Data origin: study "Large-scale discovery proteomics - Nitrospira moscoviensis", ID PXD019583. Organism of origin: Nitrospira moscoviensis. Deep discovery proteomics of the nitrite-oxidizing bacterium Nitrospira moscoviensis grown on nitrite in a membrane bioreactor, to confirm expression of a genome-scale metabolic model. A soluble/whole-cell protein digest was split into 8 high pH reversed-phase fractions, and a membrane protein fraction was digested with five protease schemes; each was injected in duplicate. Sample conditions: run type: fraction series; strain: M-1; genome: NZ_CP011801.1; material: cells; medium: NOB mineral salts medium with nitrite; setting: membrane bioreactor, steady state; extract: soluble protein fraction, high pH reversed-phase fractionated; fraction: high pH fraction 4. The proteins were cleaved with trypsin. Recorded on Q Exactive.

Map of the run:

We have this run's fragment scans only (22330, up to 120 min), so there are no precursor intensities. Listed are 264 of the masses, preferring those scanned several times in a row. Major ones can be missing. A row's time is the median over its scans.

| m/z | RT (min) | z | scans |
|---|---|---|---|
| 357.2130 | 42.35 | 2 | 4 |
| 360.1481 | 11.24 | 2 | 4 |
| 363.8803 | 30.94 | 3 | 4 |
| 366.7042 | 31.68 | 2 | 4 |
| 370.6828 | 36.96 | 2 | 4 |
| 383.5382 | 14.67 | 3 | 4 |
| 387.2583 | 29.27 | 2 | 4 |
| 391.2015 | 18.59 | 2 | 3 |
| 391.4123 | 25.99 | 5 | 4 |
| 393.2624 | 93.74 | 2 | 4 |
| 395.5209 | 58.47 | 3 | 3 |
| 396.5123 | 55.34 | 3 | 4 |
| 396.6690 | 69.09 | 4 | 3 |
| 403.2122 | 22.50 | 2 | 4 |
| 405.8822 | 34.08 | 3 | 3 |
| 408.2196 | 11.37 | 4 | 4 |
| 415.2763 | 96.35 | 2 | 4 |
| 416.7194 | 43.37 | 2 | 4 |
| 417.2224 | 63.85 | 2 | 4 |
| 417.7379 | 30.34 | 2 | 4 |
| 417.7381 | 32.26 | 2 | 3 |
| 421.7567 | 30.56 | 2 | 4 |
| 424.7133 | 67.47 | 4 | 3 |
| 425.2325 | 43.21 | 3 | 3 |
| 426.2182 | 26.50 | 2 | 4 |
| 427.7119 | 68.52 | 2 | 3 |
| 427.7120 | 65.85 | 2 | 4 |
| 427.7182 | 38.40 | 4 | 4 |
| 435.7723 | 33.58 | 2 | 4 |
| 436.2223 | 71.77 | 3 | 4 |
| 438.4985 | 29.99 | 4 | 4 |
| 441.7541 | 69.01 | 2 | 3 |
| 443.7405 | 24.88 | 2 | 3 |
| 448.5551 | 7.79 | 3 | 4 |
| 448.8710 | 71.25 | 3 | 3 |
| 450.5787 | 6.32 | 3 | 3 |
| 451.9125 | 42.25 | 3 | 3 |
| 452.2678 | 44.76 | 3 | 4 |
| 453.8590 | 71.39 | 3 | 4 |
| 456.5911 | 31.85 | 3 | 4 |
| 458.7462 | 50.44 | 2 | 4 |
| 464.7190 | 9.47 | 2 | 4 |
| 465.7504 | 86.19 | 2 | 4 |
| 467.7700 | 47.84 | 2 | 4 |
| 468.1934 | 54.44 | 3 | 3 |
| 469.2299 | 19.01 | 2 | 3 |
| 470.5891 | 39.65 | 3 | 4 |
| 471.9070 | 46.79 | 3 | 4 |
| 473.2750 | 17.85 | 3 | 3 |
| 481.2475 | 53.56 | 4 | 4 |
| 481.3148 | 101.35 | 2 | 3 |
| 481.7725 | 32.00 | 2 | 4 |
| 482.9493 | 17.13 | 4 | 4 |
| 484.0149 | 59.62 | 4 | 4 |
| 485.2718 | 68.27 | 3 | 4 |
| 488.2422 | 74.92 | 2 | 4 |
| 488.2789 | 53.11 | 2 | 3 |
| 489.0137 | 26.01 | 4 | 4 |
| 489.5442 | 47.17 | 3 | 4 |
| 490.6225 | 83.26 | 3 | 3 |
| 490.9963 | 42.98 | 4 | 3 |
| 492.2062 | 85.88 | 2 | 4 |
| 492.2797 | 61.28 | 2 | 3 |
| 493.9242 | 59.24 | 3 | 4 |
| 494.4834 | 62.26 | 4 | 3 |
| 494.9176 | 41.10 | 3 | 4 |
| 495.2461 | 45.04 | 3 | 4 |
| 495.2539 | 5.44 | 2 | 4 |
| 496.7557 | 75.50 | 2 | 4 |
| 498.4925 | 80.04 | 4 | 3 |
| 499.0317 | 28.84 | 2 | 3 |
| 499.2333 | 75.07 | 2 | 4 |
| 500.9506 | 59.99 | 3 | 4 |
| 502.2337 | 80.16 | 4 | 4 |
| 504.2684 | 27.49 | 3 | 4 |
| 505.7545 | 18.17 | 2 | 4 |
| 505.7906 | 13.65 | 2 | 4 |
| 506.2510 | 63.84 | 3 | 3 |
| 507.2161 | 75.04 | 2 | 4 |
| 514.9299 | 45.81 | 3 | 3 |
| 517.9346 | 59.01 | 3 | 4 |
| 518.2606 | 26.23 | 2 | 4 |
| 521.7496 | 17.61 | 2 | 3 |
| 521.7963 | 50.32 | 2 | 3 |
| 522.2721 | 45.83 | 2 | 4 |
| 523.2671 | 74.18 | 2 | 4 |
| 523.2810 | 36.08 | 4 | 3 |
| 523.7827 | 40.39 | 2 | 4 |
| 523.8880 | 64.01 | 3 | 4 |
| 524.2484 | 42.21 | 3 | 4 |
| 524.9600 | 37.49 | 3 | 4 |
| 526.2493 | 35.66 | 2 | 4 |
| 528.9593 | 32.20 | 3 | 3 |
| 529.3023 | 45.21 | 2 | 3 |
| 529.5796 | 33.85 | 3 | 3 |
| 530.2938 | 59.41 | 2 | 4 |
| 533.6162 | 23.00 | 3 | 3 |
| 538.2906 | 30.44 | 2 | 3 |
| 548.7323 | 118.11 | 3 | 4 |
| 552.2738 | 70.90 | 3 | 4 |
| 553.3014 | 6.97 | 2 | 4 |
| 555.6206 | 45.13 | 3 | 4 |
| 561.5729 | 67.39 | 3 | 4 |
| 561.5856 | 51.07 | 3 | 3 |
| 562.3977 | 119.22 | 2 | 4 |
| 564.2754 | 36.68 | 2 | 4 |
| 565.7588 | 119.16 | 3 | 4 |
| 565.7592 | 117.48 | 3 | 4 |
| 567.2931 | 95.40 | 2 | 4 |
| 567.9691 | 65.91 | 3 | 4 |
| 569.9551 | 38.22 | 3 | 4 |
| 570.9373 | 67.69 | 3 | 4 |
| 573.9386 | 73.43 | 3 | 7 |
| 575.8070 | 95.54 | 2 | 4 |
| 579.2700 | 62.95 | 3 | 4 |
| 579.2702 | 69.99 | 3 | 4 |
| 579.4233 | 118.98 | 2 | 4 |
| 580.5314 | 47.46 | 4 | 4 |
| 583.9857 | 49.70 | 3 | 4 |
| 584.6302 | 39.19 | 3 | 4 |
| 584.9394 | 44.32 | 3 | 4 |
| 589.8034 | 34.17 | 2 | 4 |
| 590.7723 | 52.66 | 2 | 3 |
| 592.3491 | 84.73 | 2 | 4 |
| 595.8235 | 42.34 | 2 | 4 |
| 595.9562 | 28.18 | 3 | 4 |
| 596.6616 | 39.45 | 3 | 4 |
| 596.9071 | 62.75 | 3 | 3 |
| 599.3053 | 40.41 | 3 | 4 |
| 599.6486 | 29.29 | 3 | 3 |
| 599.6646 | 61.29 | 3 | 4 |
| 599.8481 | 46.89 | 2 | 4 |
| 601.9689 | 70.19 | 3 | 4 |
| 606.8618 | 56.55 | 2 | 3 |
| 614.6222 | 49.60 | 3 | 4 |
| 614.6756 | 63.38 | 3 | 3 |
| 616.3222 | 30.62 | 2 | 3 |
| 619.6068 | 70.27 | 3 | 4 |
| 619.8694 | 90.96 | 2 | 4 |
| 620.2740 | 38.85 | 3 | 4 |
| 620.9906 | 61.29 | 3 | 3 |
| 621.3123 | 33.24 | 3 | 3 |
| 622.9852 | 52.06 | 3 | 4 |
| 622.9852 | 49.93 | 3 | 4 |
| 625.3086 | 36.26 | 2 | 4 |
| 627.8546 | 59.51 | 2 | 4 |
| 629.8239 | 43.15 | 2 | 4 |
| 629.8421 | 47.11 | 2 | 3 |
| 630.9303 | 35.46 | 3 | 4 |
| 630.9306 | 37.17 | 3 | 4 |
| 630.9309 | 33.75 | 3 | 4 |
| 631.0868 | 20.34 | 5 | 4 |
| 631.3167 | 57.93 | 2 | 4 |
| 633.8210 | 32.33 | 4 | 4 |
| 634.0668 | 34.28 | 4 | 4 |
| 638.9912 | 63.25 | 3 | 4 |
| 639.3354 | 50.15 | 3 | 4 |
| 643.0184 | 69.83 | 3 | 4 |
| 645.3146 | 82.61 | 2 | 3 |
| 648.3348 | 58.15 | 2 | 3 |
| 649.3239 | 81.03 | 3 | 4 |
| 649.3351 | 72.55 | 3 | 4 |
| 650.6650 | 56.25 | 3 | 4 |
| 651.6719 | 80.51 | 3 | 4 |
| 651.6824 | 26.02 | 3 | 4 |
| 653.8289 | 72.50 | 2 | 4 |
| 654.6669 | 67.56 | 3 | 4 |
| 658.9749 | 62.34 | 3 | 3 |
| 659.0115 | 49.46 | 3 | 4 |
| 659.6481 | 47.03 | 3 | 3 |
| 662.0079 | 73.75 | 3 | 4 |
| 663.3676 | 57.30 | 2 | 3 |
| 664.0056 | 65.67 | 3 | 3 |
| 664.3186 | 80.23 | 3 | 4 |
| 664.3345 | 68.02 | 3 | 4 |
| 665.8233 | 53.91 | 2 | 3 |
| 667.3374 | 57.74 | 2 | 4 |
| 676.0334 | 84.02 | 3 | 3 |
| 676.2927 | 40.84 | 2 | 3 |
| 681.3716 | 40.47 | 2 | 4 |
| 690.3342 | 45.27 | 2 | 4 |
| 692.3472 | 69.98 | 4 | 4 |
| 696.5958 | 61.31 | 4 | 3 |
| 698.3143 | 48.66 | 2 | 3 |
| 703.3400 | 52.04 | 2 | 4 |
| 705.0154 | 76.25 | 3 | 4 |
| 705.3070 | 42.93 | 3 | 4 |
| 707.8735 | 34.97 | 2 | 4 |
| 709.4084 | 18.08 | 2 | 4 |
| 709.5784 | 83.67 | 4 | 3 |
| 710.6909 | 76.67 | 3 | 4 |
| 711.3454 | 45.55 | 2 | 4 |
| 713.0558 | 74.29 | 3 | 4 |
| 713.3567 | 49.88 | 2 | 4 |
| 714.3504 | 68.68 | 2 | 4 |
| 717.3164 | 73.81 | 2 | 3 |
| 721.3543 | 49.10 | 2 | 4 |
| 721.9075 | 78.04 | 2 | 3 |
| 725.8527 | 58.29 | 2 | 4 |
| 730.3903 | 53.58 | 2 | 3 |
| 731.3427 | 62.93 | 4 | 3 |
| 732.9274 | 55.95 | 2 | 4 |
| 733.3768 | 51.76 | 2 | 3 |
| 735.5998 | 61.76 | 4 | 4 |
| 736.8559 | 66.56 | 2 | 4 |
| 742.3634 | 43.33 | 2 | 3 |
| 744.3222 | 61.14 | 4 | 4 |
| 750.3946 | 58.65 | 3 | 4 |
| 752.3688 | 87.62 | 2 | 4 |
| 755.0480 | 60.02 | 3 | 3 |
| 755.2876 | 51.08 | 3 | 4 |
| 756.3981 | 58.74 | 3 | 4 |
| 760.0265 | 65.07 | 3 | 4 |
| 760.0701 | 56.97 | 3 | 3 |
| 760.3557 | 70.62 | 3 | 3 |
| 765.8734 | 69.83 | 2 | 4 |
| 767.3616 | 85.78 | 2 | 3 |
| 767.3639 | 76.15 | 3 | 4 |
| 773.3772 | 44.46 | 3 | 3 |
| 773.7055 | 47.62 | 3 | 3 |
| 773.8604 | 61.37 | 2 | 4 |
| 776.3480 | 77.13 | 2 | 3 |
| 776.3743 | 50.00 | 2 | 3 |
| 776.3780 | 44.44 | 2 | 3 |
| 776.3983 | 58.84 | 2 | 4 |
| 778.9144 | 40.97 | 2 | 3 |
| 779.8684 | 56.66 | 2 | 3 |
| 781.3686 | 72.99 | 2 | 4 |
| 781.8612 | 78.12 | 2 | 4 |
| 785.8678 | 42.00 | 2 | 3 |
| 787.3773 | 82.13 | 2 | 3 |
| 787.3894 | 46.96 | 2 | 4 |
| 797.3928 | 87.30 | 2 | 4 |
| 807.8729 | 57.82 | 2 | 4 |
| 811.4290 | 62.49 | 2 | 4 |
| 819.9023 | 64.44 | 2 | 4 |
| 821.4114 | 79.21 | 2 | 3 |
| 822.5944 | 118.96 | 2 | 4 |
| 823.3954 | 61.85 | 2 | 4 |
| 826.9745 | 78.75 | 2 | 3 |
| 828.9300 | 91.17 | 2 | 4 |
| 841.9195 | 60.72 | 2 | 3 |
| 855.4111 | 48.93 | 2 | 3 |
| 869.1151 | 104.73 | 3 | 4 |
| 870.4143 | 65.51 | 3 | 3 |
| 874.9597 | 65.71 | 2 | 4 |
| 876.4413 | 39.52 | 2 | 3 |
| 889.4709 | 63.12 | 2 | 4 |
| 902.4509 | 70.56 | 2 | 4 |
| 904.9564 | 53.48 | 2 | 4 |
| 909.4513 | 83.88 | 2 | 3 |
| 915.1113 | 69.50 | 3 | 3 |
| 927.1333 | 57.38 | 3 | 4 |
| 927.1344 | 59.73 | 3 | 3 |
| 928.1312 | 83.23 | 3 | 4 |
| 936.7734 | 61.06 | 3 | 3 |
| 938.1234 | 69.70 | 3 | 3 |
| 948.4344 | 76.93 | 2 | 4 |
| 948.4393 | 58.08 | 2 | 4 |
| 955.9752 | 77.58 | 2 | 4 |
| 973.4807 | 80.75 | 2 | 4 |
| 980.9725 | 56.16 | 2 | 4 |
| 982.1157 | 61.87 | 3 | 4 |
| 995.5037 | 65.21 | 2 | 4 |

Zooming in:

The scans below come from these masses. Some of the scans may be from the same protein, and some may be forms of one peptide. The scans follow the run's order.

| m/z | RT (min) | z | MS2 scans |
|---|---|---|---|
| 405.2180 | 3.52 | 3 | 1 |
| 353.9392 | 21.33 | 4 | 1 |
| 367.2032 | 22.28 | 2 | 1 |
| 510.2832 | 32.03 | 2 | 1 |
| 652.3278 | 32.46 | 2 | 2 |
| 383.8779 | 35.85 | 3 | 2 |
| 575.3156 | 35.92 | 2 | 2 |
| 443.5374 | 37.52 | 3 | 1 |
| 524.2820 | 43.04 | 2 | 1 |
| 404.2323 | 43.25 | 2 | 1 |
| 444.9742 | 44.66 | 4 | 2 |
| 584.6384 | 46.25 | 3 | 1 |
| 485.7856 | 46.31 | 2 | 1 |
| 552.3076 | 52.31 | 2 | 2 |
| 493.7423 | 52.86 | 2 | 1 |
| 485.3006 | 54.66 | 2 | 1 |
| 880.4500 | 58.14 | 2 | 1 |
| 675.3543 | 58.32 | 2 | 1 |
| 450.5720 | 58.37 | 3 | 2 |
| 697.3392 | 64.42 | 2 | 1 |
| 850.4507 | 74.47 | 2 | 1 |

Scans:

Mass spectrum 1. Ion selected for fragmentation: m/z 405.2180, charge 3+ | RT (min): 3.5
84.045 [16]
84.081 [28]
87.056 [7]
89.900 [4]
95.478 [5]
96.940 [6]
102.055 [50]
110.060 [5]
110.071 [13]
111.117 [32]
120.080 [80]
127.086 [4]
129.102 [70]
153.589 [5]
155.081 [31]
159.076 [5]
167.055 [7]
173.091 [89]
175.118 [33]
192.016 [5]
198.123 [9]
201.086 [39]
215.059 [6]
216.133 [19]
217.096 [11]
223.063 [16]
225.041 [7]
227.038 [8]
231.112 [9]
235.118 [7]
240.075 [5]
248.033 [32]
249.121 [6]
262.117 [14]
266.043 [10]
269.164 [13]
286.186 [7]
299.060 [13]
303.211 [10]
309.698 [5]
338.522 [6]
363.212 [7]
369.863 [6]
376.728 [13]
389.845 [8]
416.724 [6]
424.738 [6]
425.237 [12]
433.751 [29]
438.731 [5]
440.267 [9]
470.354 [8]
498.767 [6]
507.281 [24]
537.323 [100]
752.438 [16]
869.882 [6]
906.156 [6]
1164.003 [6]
Peptide call: AEFNSKPHKR
Confidence in the match: firm
Protein: Peptidyl-prolyl cis-trans isomerase (ppiB, A0A0K2GAE0)
What each peak is: 537.323 -> y4, 173.091 -> a2, 120.080 -> immonium F, 102.055 -> immonium E, 201.086 -> b2, 175.118 -> y1, 433.751 -> y7²⁺, 84.081 -> immonium K-NH3, 507.281 -> y8²⁺, 216.133 -> SK internal, 752.438 -> y6, 84.045 -> immonium E-H2O, 262.117 -> FN internal, 269.164 -> y4²⁺, 376.728 -> y6²⁺, 110.071 -> immonium H, 425.237 -> y7-NH3²⁺, 303.211 -> y2, 198.123 -> SK-H2O internal, 440.267 -> y3, 235.118 -> PH internal, 286.186 -> y2-NH3, 87.056 -> immonium N, 363.212 -> KPH internal, 498.767 -> y8-NH3²⁺, 338.522 -> y8³⁺, 424.738 -> y7-H2O²⁺

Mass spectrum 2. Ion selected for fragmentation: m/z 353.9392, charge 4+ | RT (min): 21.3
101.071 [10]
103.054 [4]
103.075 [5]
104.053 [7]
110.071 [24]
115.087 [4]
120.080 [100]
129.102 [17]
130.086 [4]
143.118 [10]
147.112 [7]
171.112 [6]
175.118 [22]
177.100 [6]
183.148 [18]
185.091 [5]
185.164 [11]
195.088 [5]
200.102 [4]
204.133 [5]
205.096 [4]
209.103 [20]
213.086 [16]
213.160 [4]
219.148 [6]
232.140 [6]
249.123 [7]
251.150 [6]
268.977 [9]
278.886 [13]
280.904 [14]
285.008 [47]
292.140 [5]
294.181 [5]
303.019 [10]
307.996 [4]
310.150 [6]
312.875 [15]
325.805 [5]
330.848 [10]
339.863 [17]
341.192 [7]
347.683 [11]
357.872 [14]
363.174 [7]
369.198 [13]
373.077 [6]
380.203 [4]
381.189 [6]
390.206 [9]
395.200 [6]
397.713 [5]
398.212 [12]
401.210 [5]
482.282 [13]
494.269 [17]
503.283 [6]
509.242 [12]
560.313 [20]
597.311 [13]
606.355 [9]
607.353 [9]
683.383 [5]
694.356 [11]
Peptide call: AHTAQPLPDLHGR
Confidence in the match: firm
Protein: Probable replication restart protein PriA (priA, A0A0K2G6Q3)
What each peak is: 110.071 -> immonium H, 175.118 -> y1, 209.103 -> b2, 597.311 -> y5, 482.282 -> y4, 369.198 -> y3, 509.242 -> b5, 347.683 -> y6²⁺, 694.356 -> y6, 101.071 -> immonium Q, 363.174 -> b4-H2O, 381.189 -> b4, 310.150 -> b3, 232.140 -> y2, 292.140 -> b3-H2O

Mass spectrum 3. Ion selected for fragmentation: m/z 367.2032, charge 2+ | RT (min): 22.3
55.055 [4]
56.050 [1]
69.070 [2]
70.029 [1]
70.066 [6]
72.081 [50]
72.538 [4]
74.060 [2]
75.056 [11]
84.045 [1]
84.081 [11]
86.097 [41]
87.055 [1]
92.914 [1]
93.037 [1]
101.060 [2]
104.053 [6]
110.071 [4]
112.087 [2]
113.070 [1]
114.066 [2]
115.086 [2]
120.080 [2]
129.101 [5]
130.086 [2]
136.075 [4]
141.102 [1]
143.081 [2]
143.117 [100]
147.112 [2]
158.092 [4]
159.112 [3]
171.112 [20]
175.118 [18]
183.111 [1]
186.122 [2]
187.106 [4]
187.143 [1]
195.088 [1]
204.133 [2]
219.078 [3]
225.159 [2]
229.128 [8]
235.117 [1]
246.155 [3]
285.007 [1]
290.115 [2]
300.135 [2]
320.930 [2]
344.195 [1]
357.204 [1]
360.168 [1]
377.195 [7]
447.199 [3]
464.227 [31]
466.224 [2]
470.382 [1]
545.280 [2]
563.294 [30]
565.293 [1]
Peptide call: GIVSMAR
Confidence in the match: firm
Protein: Peptidyl-prolyl cis-trans isomerase (ppiB, A0A0K2GAE0)
What each peak is: 143.117 -> a2, 72.081 -> immonium V, 86.097 -> immonium L/I, 464.227 -> y4, 563.294 -> y5, 171.112 -> b2, 175.118 -> y1, 229.128 -> y2-NH3, 377.195 -> y3, 104.053 -> immonium M, 158.092 -> y1-NH3, 187.106 -> VS internal, 246.155 -> y2, 159.112 -> VS-CO internal, 447.199 -> y4-NH3, 219.078 -> SM internal, 290.115 -> SMA internal, 545.280 -> y5-H2O, 112.087 -> immonium R-NH3, 360.168 -> y3-NH3

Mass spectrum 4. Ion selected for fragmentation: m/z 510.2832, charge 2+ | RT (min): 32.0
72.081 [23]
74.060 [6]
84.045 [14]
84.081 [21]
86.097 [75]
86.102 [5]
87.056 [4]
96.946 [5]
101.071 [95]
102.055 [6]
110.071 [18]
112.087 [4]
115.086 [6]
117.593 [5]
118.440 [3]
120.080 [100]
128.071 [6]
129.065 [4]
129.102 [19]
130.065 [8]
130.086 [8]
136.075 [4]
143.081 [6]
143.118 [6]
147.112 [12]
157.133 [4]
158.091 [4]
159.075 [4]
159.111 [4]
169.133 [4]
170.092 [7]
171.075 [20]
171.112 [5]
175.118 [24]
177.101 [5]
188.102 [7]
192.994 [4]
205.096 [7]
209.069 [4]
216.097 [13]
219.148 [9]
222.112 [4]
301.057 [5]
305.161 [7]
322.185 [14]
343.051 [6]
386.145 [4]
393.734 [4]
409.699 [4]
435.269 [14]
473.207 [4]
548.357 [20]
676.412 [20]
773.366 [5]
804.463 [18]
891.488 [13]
Peptide call: unassigned

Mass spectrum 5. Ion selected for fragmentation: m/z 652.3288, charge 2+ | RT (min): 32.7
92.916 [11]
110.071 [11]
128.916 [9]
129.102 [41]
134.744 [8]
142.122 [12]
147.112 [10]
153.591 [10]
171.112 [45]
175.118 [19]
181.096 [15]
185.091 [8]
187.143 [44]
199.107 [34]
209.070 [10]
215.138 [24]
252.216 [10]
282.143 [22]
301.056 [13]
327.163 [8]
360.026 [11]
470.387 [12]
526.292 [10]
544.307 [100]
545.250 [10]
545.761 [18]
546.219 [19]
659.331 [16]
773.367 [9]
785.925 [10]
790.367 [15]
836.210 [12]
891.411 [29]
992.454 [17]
Peptide call: ITPTTMDPTQAK
Confidence in the match: firm
Protein: Membrane protein insertase YidC (oxaA, A0A0K2G780)
What each peak is: 544.307 -> y5, 171.112 -> TP-CO internal, 187.143 -> a2, 129.102 -> y1-H2O, 199.107 -> TP internal, 891.411 -> y8, 215.138 -> b2, 546.219 -> PTTMD internal, 992.454 -> y9, 659.331 -> y6, 790.367 -> y7, 181.096 -> TP-H2O internal, 147.112 -> y1, 526.292 -> y5-H2O, 327.163 -> PTQ internal

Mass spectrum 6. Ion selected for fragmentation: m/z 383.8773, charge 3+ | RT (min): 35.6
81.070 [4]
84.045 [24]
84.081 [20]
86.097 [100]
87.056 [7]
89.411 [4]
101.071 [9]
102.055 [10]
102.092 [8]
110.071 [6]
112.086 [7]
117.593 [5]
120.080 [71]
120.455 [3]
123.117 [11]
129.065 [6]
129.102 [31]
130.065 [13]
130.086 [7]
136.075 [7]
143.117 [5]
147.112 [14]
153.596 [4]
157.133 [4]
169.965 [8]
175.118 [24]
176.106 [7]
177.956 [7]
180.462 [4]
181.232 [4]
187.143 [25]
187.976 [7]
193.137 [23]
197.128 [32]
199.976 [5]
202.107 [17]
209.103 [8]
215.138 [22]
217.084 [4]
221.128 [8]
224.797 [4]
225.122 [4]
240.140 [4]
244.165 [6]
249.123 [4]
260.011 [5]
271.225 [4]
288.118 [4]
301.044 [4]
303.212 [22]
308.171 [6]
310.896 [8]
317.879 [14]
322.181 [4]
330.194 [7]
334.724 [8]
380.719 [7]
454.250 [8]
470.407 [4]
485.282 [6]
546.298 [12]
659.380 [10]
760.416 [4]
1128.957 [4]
Peptide call: ELFTLQDKR
Confidence in the match: firm
Protein: DUF4340 domain-containing protein (NITMOv2_1172, A0A0K2G9H5)
What each peak is: 86.097 -> immonium L/I, 120.080 -> immonium F, 175.118 -> y1, 84.045 -> immonium E-H2O, 303.212 -> y2, 215.138 -> a2, 84.081 -> immonium K-NH3, 546.298 -> y4, 659.380 -> y5, 102.055 -> a1, 101.071 -> immonium Q, 454.250 -> y7²⁺, 221.128 -> FT-CO internal, 380.719 -> y6²⁺, 330.194 -> y5²⁺, 112.086 -> immonium R-NH3, 249.123 -> FT internal, 225.122 -> b2-H2O

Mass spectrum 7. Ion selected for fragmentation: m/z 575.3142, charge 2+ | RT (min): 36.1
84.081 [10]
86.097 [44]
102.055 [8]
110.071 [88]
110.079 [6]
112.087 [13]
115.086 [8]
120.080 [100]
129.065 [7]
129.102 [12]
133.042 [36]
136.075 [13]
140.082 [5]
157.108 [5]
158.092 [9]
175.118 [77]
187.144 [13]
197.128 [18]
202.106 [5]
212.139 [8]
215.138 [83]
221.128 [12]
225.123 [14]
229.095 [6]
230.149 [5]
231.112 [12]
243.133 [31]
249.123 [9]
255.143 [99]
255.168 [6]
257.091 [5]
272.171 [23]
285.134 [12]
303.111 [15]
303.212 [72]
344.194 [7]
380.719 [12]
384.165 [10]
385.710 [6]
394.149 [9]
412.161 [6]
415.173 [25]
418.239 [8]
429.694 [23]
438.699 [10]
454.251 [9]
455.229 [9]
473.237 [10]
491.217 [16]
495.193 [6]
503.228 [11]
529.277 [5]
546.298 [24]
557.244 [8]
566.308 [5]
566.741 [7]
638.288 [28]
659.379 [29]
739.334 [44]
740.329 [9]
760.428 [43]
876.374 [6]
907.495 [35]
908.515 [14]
The same neutral mass as scan 6, in a different charge state. The peaks in common include that scan's y1, y2, y4, y5, y6²⁺ and y7²⁺.
Peptide call: ELFTLQDKR
Confidence in the match: firm
Protein: DUF4340 domain-containing protein (NITMOv2_1172, A0A0K2G9H5)
What each peak is: 120.080 -> immonium F, 215.138 -> a2, 175.118 -> y1, 303.212 -> y2, 86.097 -> immonium L/I, 760.428 -> y6, 907.495 -> y7, 243.133 -> b2, 659.379 -> y5, 546.298 -> y4, 225.123 -> b2-H2O, 112.087 -> immonium R-NH3, 380.719 -> y6²⁺, 231.112 -> FT-H2O internal, 221.128 -> FT-CO internal, 473.237 -> b4-H2O, 84.081 -> immonium K-NH3, 158.092 -> y1-NH3, 454.251 -> y7²⁺, 249.123 -> FT internal, 102.055 -> a1, 418.239 -> y3, 566.308 -> precursor-H2O²⁺, 157.108 -> y1-H2O

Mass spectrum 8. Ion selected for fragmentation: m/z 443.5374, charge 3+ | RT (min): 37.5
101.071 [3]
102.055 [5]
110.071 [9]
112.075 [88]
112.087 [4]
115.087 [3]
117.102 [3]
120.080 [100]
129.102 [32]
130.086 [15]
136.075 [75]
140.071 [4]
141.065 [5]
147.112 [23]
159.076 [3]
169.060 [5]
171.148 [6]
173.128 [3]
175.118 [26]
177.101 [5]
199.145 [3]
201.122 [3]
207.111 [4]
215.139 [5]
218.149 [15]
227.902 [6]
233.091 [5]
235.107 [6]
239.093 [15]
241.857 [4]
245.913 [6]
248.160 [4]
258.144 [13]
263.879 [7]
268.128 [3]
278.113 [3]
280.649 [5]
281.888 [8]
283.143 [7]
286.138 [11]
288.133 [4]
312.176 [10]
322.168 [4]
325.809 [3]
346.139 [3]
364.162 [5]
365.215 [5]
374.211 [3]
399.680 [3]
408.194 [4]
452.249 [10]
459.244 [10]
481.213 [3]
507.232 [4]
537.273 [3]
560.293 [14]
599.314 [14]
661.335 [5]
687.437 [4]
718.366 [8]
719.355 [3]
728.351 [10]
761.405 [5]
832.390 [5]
Peptide call: EGFYNGTTFHR
Confidence in the match: firm
Protein: Peptidyl-prolyl cis-trans isomerase (ppiB, A0A0K2GAE0)
What each peak is: 120.080 -> immonium F, 136.075 -> immonium Y, 175.118 -> y1, 560.293 -> y4, 459.244 -> y3, 312.176 -> y2, 110.071 -> immonium H, 718.366 -> y6, 102.055 -> a1, 661.335 -> y5, 280.649 -> y4²⁺, 169.060 -> b2-H2O, 832.390 -> y7, 112.087 -> immonium R-NH3, 408.194 -> y7-NH3²⁺, 322.168 -> y5-H2O²⁺, 278.113 -> YN internal, 159.076 -> a2

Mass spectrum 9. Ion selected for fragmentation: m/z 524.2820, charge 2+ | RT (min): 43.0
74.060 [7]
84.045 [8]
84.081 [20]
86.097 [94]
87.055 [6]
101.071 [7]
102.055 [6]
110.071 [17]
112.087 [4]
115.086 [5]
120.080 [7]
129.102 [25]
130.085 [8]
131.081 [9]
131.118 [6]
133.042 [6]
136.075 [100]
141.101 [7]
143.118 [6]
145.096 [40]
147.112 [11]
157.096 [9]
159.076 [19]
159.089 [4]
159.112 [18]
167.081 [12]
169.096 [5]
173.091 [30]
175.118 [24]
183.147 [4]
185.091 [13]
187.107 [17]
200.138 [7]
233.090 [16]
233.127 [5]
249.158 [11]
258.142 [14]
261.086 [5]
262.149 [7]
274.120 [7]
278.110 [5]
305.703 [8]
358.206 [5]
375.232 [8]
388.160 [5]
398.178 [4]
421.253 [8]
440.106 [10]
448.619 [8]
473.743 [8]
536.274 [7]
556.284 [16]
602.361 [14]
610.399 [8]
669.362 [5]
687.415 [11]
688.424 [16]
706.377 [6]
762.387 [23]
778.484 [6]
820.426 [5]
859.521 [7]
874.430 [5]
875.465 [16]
Peptide call: TALC[+57.0215]NIISR
Confidence in the match: firm
Protein: Probable replication restart protein PriA (priA, A0A0K2G6Q3)
What each peak is: 86.097 -> immonium L/I, 145.096 -> a2, 173.091 -> b2, 175.118 -> y1, 762.387 -> y6, 875.465 -> y7, 602.361 -> y5, 375.232 -> y3, 74.060 -> a1, 262.149 -> y2, 87.055 -> immonium N, 133.042 -> immonium C(cam), 388.160 -> LC[+57.0215]N internal, 358.206 -> y3-NH3, 112.087 -> immonium R-NH3

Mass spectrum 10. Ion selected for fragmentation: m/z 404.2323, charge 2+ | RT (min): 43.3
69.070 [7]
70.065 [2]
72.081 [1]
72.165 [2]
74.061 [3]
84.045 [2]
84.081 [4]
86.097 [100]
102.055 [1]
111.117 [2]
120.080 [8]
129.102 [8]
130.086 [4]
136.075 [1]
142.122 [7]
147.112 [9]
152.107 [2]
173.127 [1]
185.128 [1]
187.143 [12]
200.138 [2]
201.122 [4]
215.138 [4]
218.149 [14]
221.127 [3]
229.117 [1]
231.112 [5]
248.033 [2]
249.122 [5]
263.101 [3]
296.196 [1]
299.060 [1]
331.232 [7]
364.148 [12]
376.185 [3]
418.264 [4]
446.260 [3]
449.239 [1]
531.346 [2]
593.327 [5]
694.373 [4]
Peptide call: ITFDIAK
Confidence in the match: firm
Protein: Dihydroxy-acid dehydratase (ilvD, A0A0K2GGT9)
What each peak is: 86.097 -> immonium L/I, 218.149 -> y2, 364.148 -> TFD internal, 187.143 -> a2, 147.112 -> y1, 120.080 -> immonium F, 129.102 -> y1-H2O, 331.232 -> y3, 593.327 -> y5, 249.122 -> TF internal, 231.112 -> TF-H2O internal, 694.373 -> y6, 84.081 -> immonium K-NH3, 130.086 -> y1-NH3, 201.122 -> y2-NH3, 215.138 -> b2, 446.260 -> y4, 221.127 -> TF-CO internal, 376.185 -> FDI internal, 263.101 -> FD internal, 74.061 -> immonium T, 200.138 -> y2-H2O, 229.117 -> DI internal, 185.128 -> IA internal

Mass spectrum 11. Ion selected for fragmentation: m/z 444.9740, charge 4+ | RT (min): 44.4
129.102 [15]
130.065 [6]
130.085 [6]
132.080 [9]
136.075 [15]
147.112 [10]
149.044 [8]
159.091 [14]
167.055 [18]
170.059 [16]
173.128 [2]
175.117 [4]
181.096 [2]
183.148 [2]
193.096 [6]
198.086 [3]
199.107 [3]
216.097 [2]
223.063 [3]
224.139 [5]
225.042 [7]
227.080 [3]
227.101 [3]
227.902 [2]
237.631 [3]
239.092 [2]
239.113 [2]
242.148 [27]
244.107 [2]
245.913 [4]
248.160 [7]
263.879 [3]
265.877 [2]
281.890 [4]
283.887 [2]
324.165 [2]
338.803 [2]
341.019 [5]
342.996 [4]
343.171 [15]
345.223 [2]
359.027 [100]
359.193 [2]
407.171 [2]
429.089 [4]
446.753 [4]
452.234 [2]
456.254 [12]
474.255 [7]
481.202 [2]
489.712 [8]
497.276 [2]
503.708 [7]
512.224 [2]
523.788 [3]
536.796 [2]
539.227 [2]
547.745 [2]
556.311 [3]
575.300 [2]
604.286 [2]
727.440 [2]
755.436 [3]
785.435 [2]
Peptide call: no peptide assigned
Several fragments fit a peptide of similar m/z: RADIISVHTPLTPETK, charge 4, m/z 445.25; its peaks: 147.112 -> y1, 248.160 -> y2, 343.171 -> b3, 456.254 -> b4, 474.255 -> y4, 575.300 -> y5, 755.436 -> b7, 785.435 -> y7

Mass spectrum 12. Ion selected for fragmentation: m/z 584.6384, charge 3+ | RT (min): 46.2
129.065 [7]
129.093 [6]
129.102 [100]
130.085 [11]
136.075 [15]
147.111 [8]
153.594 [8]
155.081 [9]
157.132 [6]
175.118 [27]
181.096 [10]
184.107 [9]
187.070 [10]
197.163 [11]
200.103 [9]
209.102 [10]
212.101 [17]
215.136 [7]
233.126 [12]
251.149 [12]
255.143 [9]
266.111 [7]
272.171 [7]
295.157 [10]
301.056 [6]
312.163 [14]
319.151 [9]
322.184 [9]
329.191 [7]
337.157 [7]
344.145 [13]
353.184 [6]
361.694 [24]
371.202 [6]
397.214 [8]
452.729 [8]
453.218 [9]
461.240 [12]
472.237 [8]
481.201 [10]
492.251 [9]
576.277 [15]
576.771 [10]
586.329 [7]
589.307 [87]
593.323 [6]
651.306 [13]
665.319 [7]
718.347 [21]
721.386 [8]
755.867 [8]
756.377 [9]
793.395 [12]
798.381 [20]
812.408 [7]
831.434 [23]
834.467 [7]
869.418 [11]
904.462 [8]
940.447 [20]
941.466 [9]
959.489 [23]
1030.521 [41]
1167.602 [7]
Peptide call: KLDDIHAQLEPYGPR
Confidence in the match: firm
Protein: Putative Helicase (C-terminal) (NITMOv2_2415, A0A0K2GCZ6)
What each peak is: 589.307 -> y5, 1030.521 -> y9, 175.118 -> y1, 361.694 -> b6²⁺, 959.489 -> y8, 831.434 -> y7, 718.347 -> y6, 136.075 -> immonium Y, 312.163 -> y3-NH3, 344.145 -> LDD internal, 251.149 -> IH internal, 461.240 -> b8²⁺, 295.157 -> y5²⁺, 209.102 -> HA internal, 481.201 -> DDIH internal, 200.103 -> AQ internal, 492.251 -> y4, 322.184 -> IHA internal, 255.143 -> y2-NH3, 155.081 -> GP internal, 452.729 -> b8-NH3²⁺, 397.214 -> b7²⁺, 472.237 -> b4, 755.867 -> y13²⁺, 272.171 -> y2, 812.408 -> y14²⁺, 337.157 -> HAQ internal, 329.191 -> y3, 353.184 -> b6-NH3²⁺

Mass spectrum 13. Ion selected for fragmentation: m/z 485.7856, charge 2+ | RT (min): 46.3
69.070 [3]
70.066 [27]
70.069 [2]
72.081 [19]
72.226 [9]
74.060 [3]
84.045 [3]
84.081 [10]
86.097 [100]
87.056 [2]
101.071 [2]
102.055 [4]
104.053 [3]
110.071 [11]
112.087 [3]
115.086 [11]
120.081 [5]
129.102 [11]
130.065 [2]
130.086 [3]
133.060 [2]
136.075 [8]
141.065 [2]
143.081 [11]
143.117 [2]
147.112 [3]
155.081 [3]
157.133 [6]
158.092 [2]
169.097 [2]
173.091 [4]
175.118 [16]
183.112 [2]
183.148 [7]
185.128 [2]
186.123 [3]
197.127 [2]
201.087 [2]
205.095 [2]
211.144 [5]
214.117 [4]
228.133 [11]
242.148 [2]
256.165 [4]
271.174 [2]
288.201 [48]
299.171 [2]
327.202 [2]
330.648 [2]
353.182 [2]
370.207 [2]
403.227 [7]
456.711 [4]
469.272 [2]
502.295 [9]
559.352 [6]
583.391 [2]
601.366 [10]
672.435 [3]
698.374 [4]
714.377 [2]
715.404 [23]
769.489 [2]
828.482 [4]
Peptide call: AAINVVDLR
Confidence in the match: firm
Protein: Probable replication restart protein PriA (priA, A0A0K2G6Q3)
What each peak is: 86.097 -> immonium L/I, 288.201 -> y2, 715.404 -> y6, 72.081 -> immonium V, 175.118 -> y1, 143.081 -> b2, 115.086 -> a2, 228.133 -> IN internal, 601.366 -> y5, 502.295 -> y4, 403.227 -> y3, 157.133 -> AI-CO internal, 698.374 -> y6-NH3, 256.165 -> b3, 828.482 -> y7, 214.117 -> NV internal, 112.087 -> immonium R-NH3, 186.123 -> NV-CO internal, 185.128 -> AI internal, 87.056 -> immonium N, 327.202 -> INV internal, 299.171 -> AIN internal, 158.092 -> y1-NH3, 469.272 -> b5, 271.174 -> y2-NH3, 370.207 -> b4, 353.182 -> b4-NH3

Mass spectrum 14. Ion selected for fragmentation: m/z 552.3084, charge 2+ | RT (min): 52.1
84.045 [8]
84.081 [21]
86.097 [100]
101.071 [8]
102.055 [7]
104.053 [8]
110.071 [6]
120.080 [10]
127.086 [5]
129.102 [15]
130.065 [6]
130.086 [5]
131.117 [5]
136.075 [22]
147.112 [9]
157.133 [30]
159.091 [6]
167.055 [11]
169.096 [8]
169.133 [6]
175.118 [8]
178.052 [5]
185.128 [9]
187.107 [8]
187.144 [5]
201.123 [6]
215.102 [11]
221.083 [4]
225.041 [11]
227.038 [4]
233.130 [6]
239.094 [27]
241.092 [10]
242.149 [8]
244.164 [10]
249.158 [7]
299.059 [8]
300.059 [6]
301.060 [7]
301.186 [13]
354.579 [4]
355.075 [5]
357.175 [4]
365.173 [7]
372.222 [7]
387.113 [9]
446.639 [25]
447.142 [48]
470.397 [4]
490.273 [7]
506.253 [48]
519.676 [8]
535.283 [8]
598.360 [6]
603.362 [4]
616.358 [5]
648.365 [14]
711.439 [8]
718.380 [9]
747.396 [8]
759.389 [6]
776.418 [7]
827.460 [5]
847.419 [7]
Peptide call: VDLQLYAGPK
Confidence in the match: firm
Protein: Membrane protein insertase YidC (oxaA, A0A0K2G780)
What each peak is: 86.097 -> immonium L/I, 136.075 -> immonium Y, 84.081 -> immonium K-NH3, 129.102 -> y1-H2O, 648.365 -> y6, 301.186 -> y3, 215.102 -> b2, 244.164 -> y2, 147.112 -> y1, 101.071 -> immonium Q, 535.283 -> y5, 187.107 -> a2, 84.045 -> immonium Q-NH3, 372.222 -> y4, 130.086 -> y1-NH3, 357.175 -> DLQ internal

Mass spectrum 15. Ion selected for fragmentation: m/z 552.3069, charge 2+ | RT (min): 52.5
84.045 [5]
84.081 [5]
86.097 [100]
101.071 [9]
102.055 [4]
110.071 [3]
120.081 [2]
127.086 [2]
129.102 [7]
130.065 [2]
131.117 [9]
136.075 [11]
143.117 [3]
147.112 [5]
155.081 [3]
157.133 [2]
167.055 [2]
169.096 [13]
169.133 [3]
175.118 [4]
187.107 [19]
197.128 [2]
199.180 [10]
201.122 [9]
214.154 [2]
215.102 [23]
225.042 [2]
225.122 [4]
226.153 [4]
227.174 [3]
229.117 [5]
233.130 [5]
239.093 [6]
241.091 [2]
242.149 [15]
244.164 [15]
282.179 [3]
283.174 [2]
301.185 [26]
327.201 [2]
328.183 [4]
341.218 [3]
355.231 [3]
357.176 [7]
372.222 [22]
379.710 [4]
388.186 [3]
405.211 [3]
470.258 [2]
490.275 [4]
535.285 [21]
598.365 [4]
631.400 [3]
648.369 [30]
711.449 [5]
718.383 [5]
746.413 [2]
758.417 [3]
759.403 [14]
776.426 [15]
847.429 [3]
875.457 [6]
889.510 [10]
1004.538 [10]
The same precursor as scan 14 and at about the same time. Shared peaks include that scan's b2, y1, y2, y3, y4, y5 and y6.
Peptide call: VDLQLYAGPK
Confidence in the match: firm
Protein: Membrane protein insertase YidC (oxaA, A0A0K2G780)
What each peak is: 86.097 -> immonium L/I, 648.369 -> y6, 301.185 -> y3, 215.102 -> b2, 372.222 -> y4, 535.285 -> y5, 187.107 -> a2, 244.164 -> y2, 242.149 -> LQ internal, 776.426 -> y7, 759.403 -> y7-NH3, 136.075 -> immonium Y, 1004.538 -> y9, 889.510 -> y8, 101.071 -> immonium Q, 201.122 -> DL-CO internal, 129.102 -> y1-H2O, 357.176 -> DLQ internal, 84.081 -> immonium K-NH3, 147.112 -> y1, 229.117 -> DL internal, 84.045 -> immonium Q-NH3, 226.153 -> y2-H2O, 328.183 -> b3, 155.081 -> GP internal, 405.211 -> QLY internal, 355.231 -> LQL internal, 214.154 -> LQ-CO internal, 283.174 -> y3-H2O, 470.258 -> DLQL internal, 127.086 -> GP-CO internal

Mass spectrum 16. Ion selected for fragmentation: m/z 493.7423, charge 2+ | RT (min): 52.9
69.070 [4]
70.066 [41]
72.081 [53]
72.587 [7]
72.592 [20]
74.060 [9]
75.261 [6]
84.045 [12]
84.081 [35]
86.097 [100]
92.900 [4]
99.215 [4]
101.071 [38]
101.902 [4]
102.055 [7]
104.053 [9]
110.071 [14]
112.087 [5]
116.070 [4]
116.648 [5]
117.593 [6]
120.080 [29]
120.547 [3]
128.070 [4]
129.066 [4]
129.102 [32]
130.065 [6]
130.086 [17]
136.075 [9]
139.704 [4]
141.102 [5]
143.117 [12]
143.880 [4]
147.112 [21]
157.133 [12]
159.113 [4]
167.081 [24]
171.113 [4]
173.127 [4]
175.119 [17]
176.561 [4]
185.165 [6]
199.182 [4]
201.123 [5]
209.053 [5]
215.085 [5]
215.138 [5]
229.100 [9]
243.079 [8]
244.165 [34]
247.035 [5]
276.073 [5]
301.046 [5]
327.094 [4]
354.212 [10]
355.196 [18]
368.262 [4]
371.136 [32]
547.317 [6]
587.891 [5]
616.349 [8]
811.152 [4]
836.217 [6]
Peptide call: [-17.0265]-QMQMIQPK
Confidence in the match: good
Protein: Membrane protein insertase YidC (oxaA, A0A0K2G780)
What each peak is: 86.097 -> immonium L/I, 70.066 -> immonium P, 101.071 -> immonium Q, 84.081 -> immonium K-NH3, 244.165 -> y2, 129.102 -> y1-H2O, 371.136 -> b3, 147.112 -> y1, 355.196 -> y3-NH3, 130.086 -> y1-NH3, 84.045 -> a1, 354.212 -> y3-H2O, 104.053 -> immonium M, 616.349 -> y5, 243.079 -> b2, 215.085 -> a2

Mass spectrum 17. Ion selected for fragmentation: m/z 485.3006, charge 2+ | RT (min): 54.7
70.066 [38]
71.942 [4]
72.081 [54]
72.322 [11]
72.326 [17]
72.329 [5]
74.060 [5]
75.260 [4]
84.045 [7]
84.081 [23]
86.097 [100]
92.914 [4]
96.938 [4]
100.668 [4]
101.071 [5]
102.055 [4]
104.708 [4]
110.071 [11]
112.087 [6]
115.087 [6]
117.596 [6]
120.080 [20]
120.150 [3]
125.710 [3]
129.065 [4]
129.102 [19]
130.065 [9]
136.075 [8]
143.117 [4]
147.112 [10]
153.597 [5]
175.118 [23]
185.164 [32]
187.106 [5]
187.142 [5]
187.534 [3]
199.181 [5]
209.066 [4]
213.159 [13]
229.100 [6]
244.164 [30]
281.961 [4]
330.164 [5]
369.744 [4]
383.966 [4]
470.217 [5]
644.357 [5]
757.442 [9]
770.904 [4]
Peptide call: VLLTDLAPK
Confidence in the match: firm
Protein: DUF4340 domain-containing protein (NITMOv2_1172, A0A0K2G9H5)
What each peak is: 86.097 -> immonium L/I, 72.081 -> immonium V, 70.066 -> immonium P, 185.164 -> a2, 244.164 -> y2, 84.081 -> immonium K-NH3, 129.102 -> y1-H2O, 213.159 -> b2, 147.112 -> y1, 757.442 -> y7, 74.060 -> immonium T, 330.164 -> LTD internal, 644.357 -> y6

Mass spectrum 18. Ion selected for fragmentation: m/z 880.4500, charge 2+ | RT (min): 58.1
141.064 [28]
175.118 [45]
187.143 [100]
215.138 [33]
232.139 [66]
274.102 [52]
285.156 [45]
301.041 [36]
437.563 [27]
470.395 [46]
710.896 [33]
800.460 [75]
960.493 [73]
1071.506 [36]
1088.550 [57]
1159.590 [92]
Peptide call: TITDGIAQC[+57.0215]PNTVLTR
Confidence in the match: good
Protein: Sigma-54 factor interaction domain-containing protein (NITMOv2_4242, A0A0K2GI49)
What each peak is: 187.143 -> a2, 1159.590 -> y10, 800.460 -> y7, 960.493 -> y8, 1088.550 -> y9, 274.102 -> TDG internal, 175.118 -> y1, 215.138 -> b2

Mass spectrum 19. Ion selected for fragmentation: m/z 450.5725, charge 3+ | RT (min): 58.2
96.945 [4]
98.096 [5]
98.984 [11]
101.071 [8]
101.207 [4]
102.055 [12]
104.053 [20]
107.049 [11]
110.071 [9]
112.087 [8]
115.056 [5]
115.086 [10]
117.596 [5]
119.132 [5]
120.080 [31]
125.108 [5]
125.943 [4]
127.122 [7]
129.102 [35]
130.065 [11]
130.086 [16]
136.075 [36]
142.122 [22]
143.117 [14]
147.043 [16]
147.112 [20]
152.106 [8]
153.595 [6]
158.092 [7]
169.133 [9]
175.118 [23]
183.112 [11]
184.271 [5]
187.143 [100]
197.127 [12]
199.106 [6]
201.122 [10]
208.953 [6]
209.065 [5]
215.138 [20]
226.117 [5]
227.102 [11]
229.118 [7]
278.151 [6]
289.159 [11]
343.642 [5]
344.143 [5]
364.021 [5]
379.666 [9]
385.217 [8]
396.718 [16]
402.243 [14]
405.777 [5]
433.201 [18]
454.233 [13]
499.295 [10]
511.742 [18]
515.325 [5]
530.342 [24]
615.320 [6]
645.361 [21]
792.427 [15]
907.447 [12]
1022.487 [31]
Peptide call: LTIDDFDKINR
Confidence in the match: firm
Protein: Dihydroxy-acid dehydratase (ilvD, A0A0K2GGT9)
What each peak is: 187.143 -> a2, 120.080 -> immonium F, 1022.487 -> y8, 530.342 -> y4, 175.118 -> y1, 645.361 -> y5, 215.138 -> b2, 511.742 -> y8²⁺, 396.718 -> y6²⁺, 792.427 -> y6, 402.243 -> y3, 454.233 -> y7²⁺, 197.127 -> b2-H2O, 907.447 -> y7, 289.159 -> y2, 201.122 -> ID-CO internal, 112.087 -> immonium R-NH3, 385.217 -> y3-NH3, 158.092 -> y1-NH3, 229.118 -> ID internal, 344.143 -> IDD internal

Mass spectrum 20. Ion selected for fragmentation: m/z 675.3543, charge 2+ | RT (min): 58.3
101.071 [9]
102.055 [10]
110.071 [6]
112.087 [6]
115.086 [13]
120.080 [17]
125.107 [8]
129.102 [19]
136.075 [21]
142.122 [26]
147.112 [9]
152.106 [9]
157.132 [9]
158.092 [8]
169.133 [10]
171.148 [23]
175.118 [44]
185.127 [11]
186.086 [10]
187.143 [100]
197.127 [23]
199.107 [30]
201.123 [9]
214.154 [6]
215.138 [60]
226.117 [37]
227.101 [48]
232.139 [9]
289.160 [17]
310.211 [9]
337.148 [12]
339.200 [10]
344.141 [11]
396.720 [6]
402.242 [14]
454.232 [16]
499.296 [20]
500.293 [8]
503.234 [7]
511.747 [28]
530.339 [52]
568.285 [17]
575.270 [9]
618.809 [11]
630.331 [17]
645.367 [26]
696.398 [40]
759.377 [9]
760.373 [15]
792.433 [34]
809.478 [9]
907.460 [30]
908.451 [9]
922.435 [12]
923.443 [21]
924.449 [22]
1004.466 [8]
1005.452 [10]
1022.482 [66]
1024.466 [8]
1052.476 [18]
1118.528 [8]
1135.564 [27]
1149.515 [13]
Same neutral mass as scan 19, at another charge and at about the same time. The peaks in common include scan 19's y4, y5, y6, y6²⁺, y7, y7²⁺, y8 and y8²⁺.
Peptide call: LTIDDFDKINR
Confidence in the match: firm
Protein: Dihydroxy-acid dehydratase (ilvD, A0A0K2GGT9)
What each peak is: 187.143 -> a2, 1022.482 -> y8, 215.138 -> b2, 530.339 -> y4, 175.118 -> y1, 792.433 -> y6, 907.460 -> y7, 511.747 -> y8²⁺, 1135.564 -> y9, 645.367 -> y5, 197.127 -> b2-H2O, 568.285 -> y9²⁺, 120.080 -> immonium F, 289.160 -> y2, 454.232 -> y7²⁺, 402.242 -> y3, 618.809 -> y10²⁺, 344.141 -> IDD internal, 1005.452 -> y8-NH3, 310.211 -> b3-H2O, 1004.466 -> y8-H2O, 1118.528 -> y9-NH3, 158.092 -> y1-NH3, 503.234 -> y8-NH3²⁺, 112.087 -> immonium R-NH3, 396.720 -> y6²⁺

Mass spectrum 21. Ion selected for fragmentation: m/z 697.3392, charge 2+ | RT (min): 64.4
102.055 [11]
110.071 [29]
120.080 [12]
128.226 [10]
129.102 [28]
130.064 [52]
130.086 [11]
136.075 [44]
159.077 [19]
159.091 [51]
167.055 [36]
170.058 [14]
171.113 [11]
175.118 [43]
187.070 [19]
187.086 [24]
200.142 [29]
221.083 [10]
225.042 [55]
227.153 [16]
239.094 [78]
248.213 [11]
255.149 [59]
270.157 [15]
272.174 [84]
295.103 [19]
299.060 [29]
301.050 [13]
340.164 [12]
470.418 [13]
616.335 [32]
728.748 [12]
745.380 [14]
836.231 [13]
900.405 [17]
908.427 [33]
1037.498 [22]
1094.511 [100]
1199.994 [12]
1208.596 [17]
Peptide call: WLGEYEAELQR
Confidence in the match: firm
Protein: SnoaL-like domain-containing protein (NITMOv2_4337, A0A0K2GIC2)
What each peak is: 1094.511 -> y9, 272.174 -> a2, 159.091 -> immonium W, 136.075 -> immonium Y, 175.118 -> y1, 616.335 -> y5, 1037.498 -> y8, 745.380 -> y6, 102.055 -> immonium E

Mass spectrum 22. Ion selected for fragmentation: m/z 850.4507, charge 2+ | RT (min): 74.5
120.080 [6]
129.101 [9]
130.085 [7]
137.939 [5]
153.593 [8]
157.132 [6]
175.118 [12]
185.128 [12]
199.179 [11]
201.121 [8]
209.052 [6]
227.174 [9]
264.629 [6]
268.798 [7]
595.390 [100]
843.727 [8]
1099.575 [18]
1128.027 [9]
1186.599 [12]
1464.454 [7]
Peptide call: LAESLSPYEDPPLLR
Confidence in the match: good
Protein: Putative Helicase (C-terminal) (NITMOv2_2415, A0A0K2GCZ6)
What each peak is: 595.390 -> y5, 1099.575 -> y9, 185.128 -> b2, 1186.599 -> y10, 175.118 -> y1, 199.179 -> LL-CO internal, 227.174 -> LL internal, 201.121 -> SL internal, 157.132 -> a2

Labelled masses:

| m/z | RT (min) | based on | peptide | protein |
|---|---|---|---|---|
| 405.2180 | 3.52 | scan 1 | AEFNSKPHKR | ppiB |
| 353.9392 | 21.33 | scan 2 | AHTAQPLPDLHGR | priA |
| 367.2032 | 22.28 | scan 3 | GIVSMAR | ppiB |
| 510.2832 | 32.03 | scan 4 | unassigned | - |
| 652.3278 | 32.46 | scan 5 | ITPTTMDPTQAK | oxaA |
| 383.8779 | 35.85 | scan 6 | ELFTLQDKR | DUF4340 domain-containing protein (A0A0K2G9H5) |
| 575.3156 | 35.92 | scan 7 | ELFTLQDKR | DUF4340 domain-containing protein (A0A0K2G9H5) |
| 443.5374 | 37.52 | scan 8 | EGFYNGTTFHR | ppiB |
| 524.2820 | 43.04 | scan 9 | TALC[+57.0215]NIISR | priA |
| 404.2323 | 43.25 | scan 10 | ITFDIAK | ilvD |
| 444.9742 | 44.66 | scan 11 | unassigned | - |
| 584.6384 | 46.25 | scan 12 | KLDDIHAQLEPYGPR | Putative Helicase (C-terminal) (A0A0K2GCZ6) |
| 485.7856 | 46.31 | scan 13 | AAINVVDLR | priA |
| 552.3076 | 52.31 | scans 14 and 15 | VDLQLYAGPK | oxaA |
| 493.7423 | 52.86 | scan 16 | [-17.0265]-QMQMIQPK | oxaA |
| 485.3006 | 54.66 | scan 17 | VLLTDLAPK | DUF4340 domain-containing protein (A0A0K2G9H5) |
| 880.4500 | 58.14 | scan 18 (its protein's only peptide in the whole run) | TITDGIAQC[+57.0215]PNTVLTR | Sigma-54 factor interaction domain-containing protein (A0A0K2GI49) (rests on one peptide) |
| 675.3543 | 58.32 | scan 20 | LTIDDFDKINR | ilvD |
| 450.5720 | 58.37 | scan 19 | LTIDDFDKINR | ilvD |
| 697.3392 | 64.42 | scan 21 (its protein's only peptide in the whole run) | WLGEYEAELQR | SnoaL-like domain-containing protein (A0A0K2GIC2) (rests on one peptide) |
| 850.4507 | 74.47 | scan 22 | LAESLSPYEDPPLLR | Putative Helicase (C-terminal) (A0A0K2GCZ6) |

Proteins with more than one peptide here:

- Scans 1, 3 and 8: 3 peptides of Peptidyl-prolyl cis-trans isomerase (ppiB, A0A0K2GAE0). These scans cover residues 46-56 and 89-105 of its 169 residues.
- Scans 2, 9 and 13: 3 peptides of Probable replication restart protein PriA (priA, A0A0K2G6Q3). These scans cover residues 141-153, 333-341 and 645-653 of its 679 residues.
- Scans 5, 14, 15 and 16: 3 peptides of Membrane protein insertase YidC (oxaA, A0A0K2G780). These scans cover residues 307-316, 394-401 and 493-504 of its 563 residues.
- Scans 6, 7 and 17: 2 peptides of DUF4340 domain-containing protein (NITMOv2_1172, A0A0K2G9H5). These scans cover residues 154-162 and 309-317 of its 457 residues.
- Scans 10, 19 and 20: 2 peptides of Dihydroxy-acid dehydratase (ilvD, A0A0K2GGT9). These scans cover residues 291-301 and 503-509 of its 557 residues.
- Scans 12 and 22: 2 peptides of Putative Helicase (C-terminal) (NITMOv2_2415, A0A0K2GCZ6). These scans cover residues 235-249 and 529-543 of its 619 residues.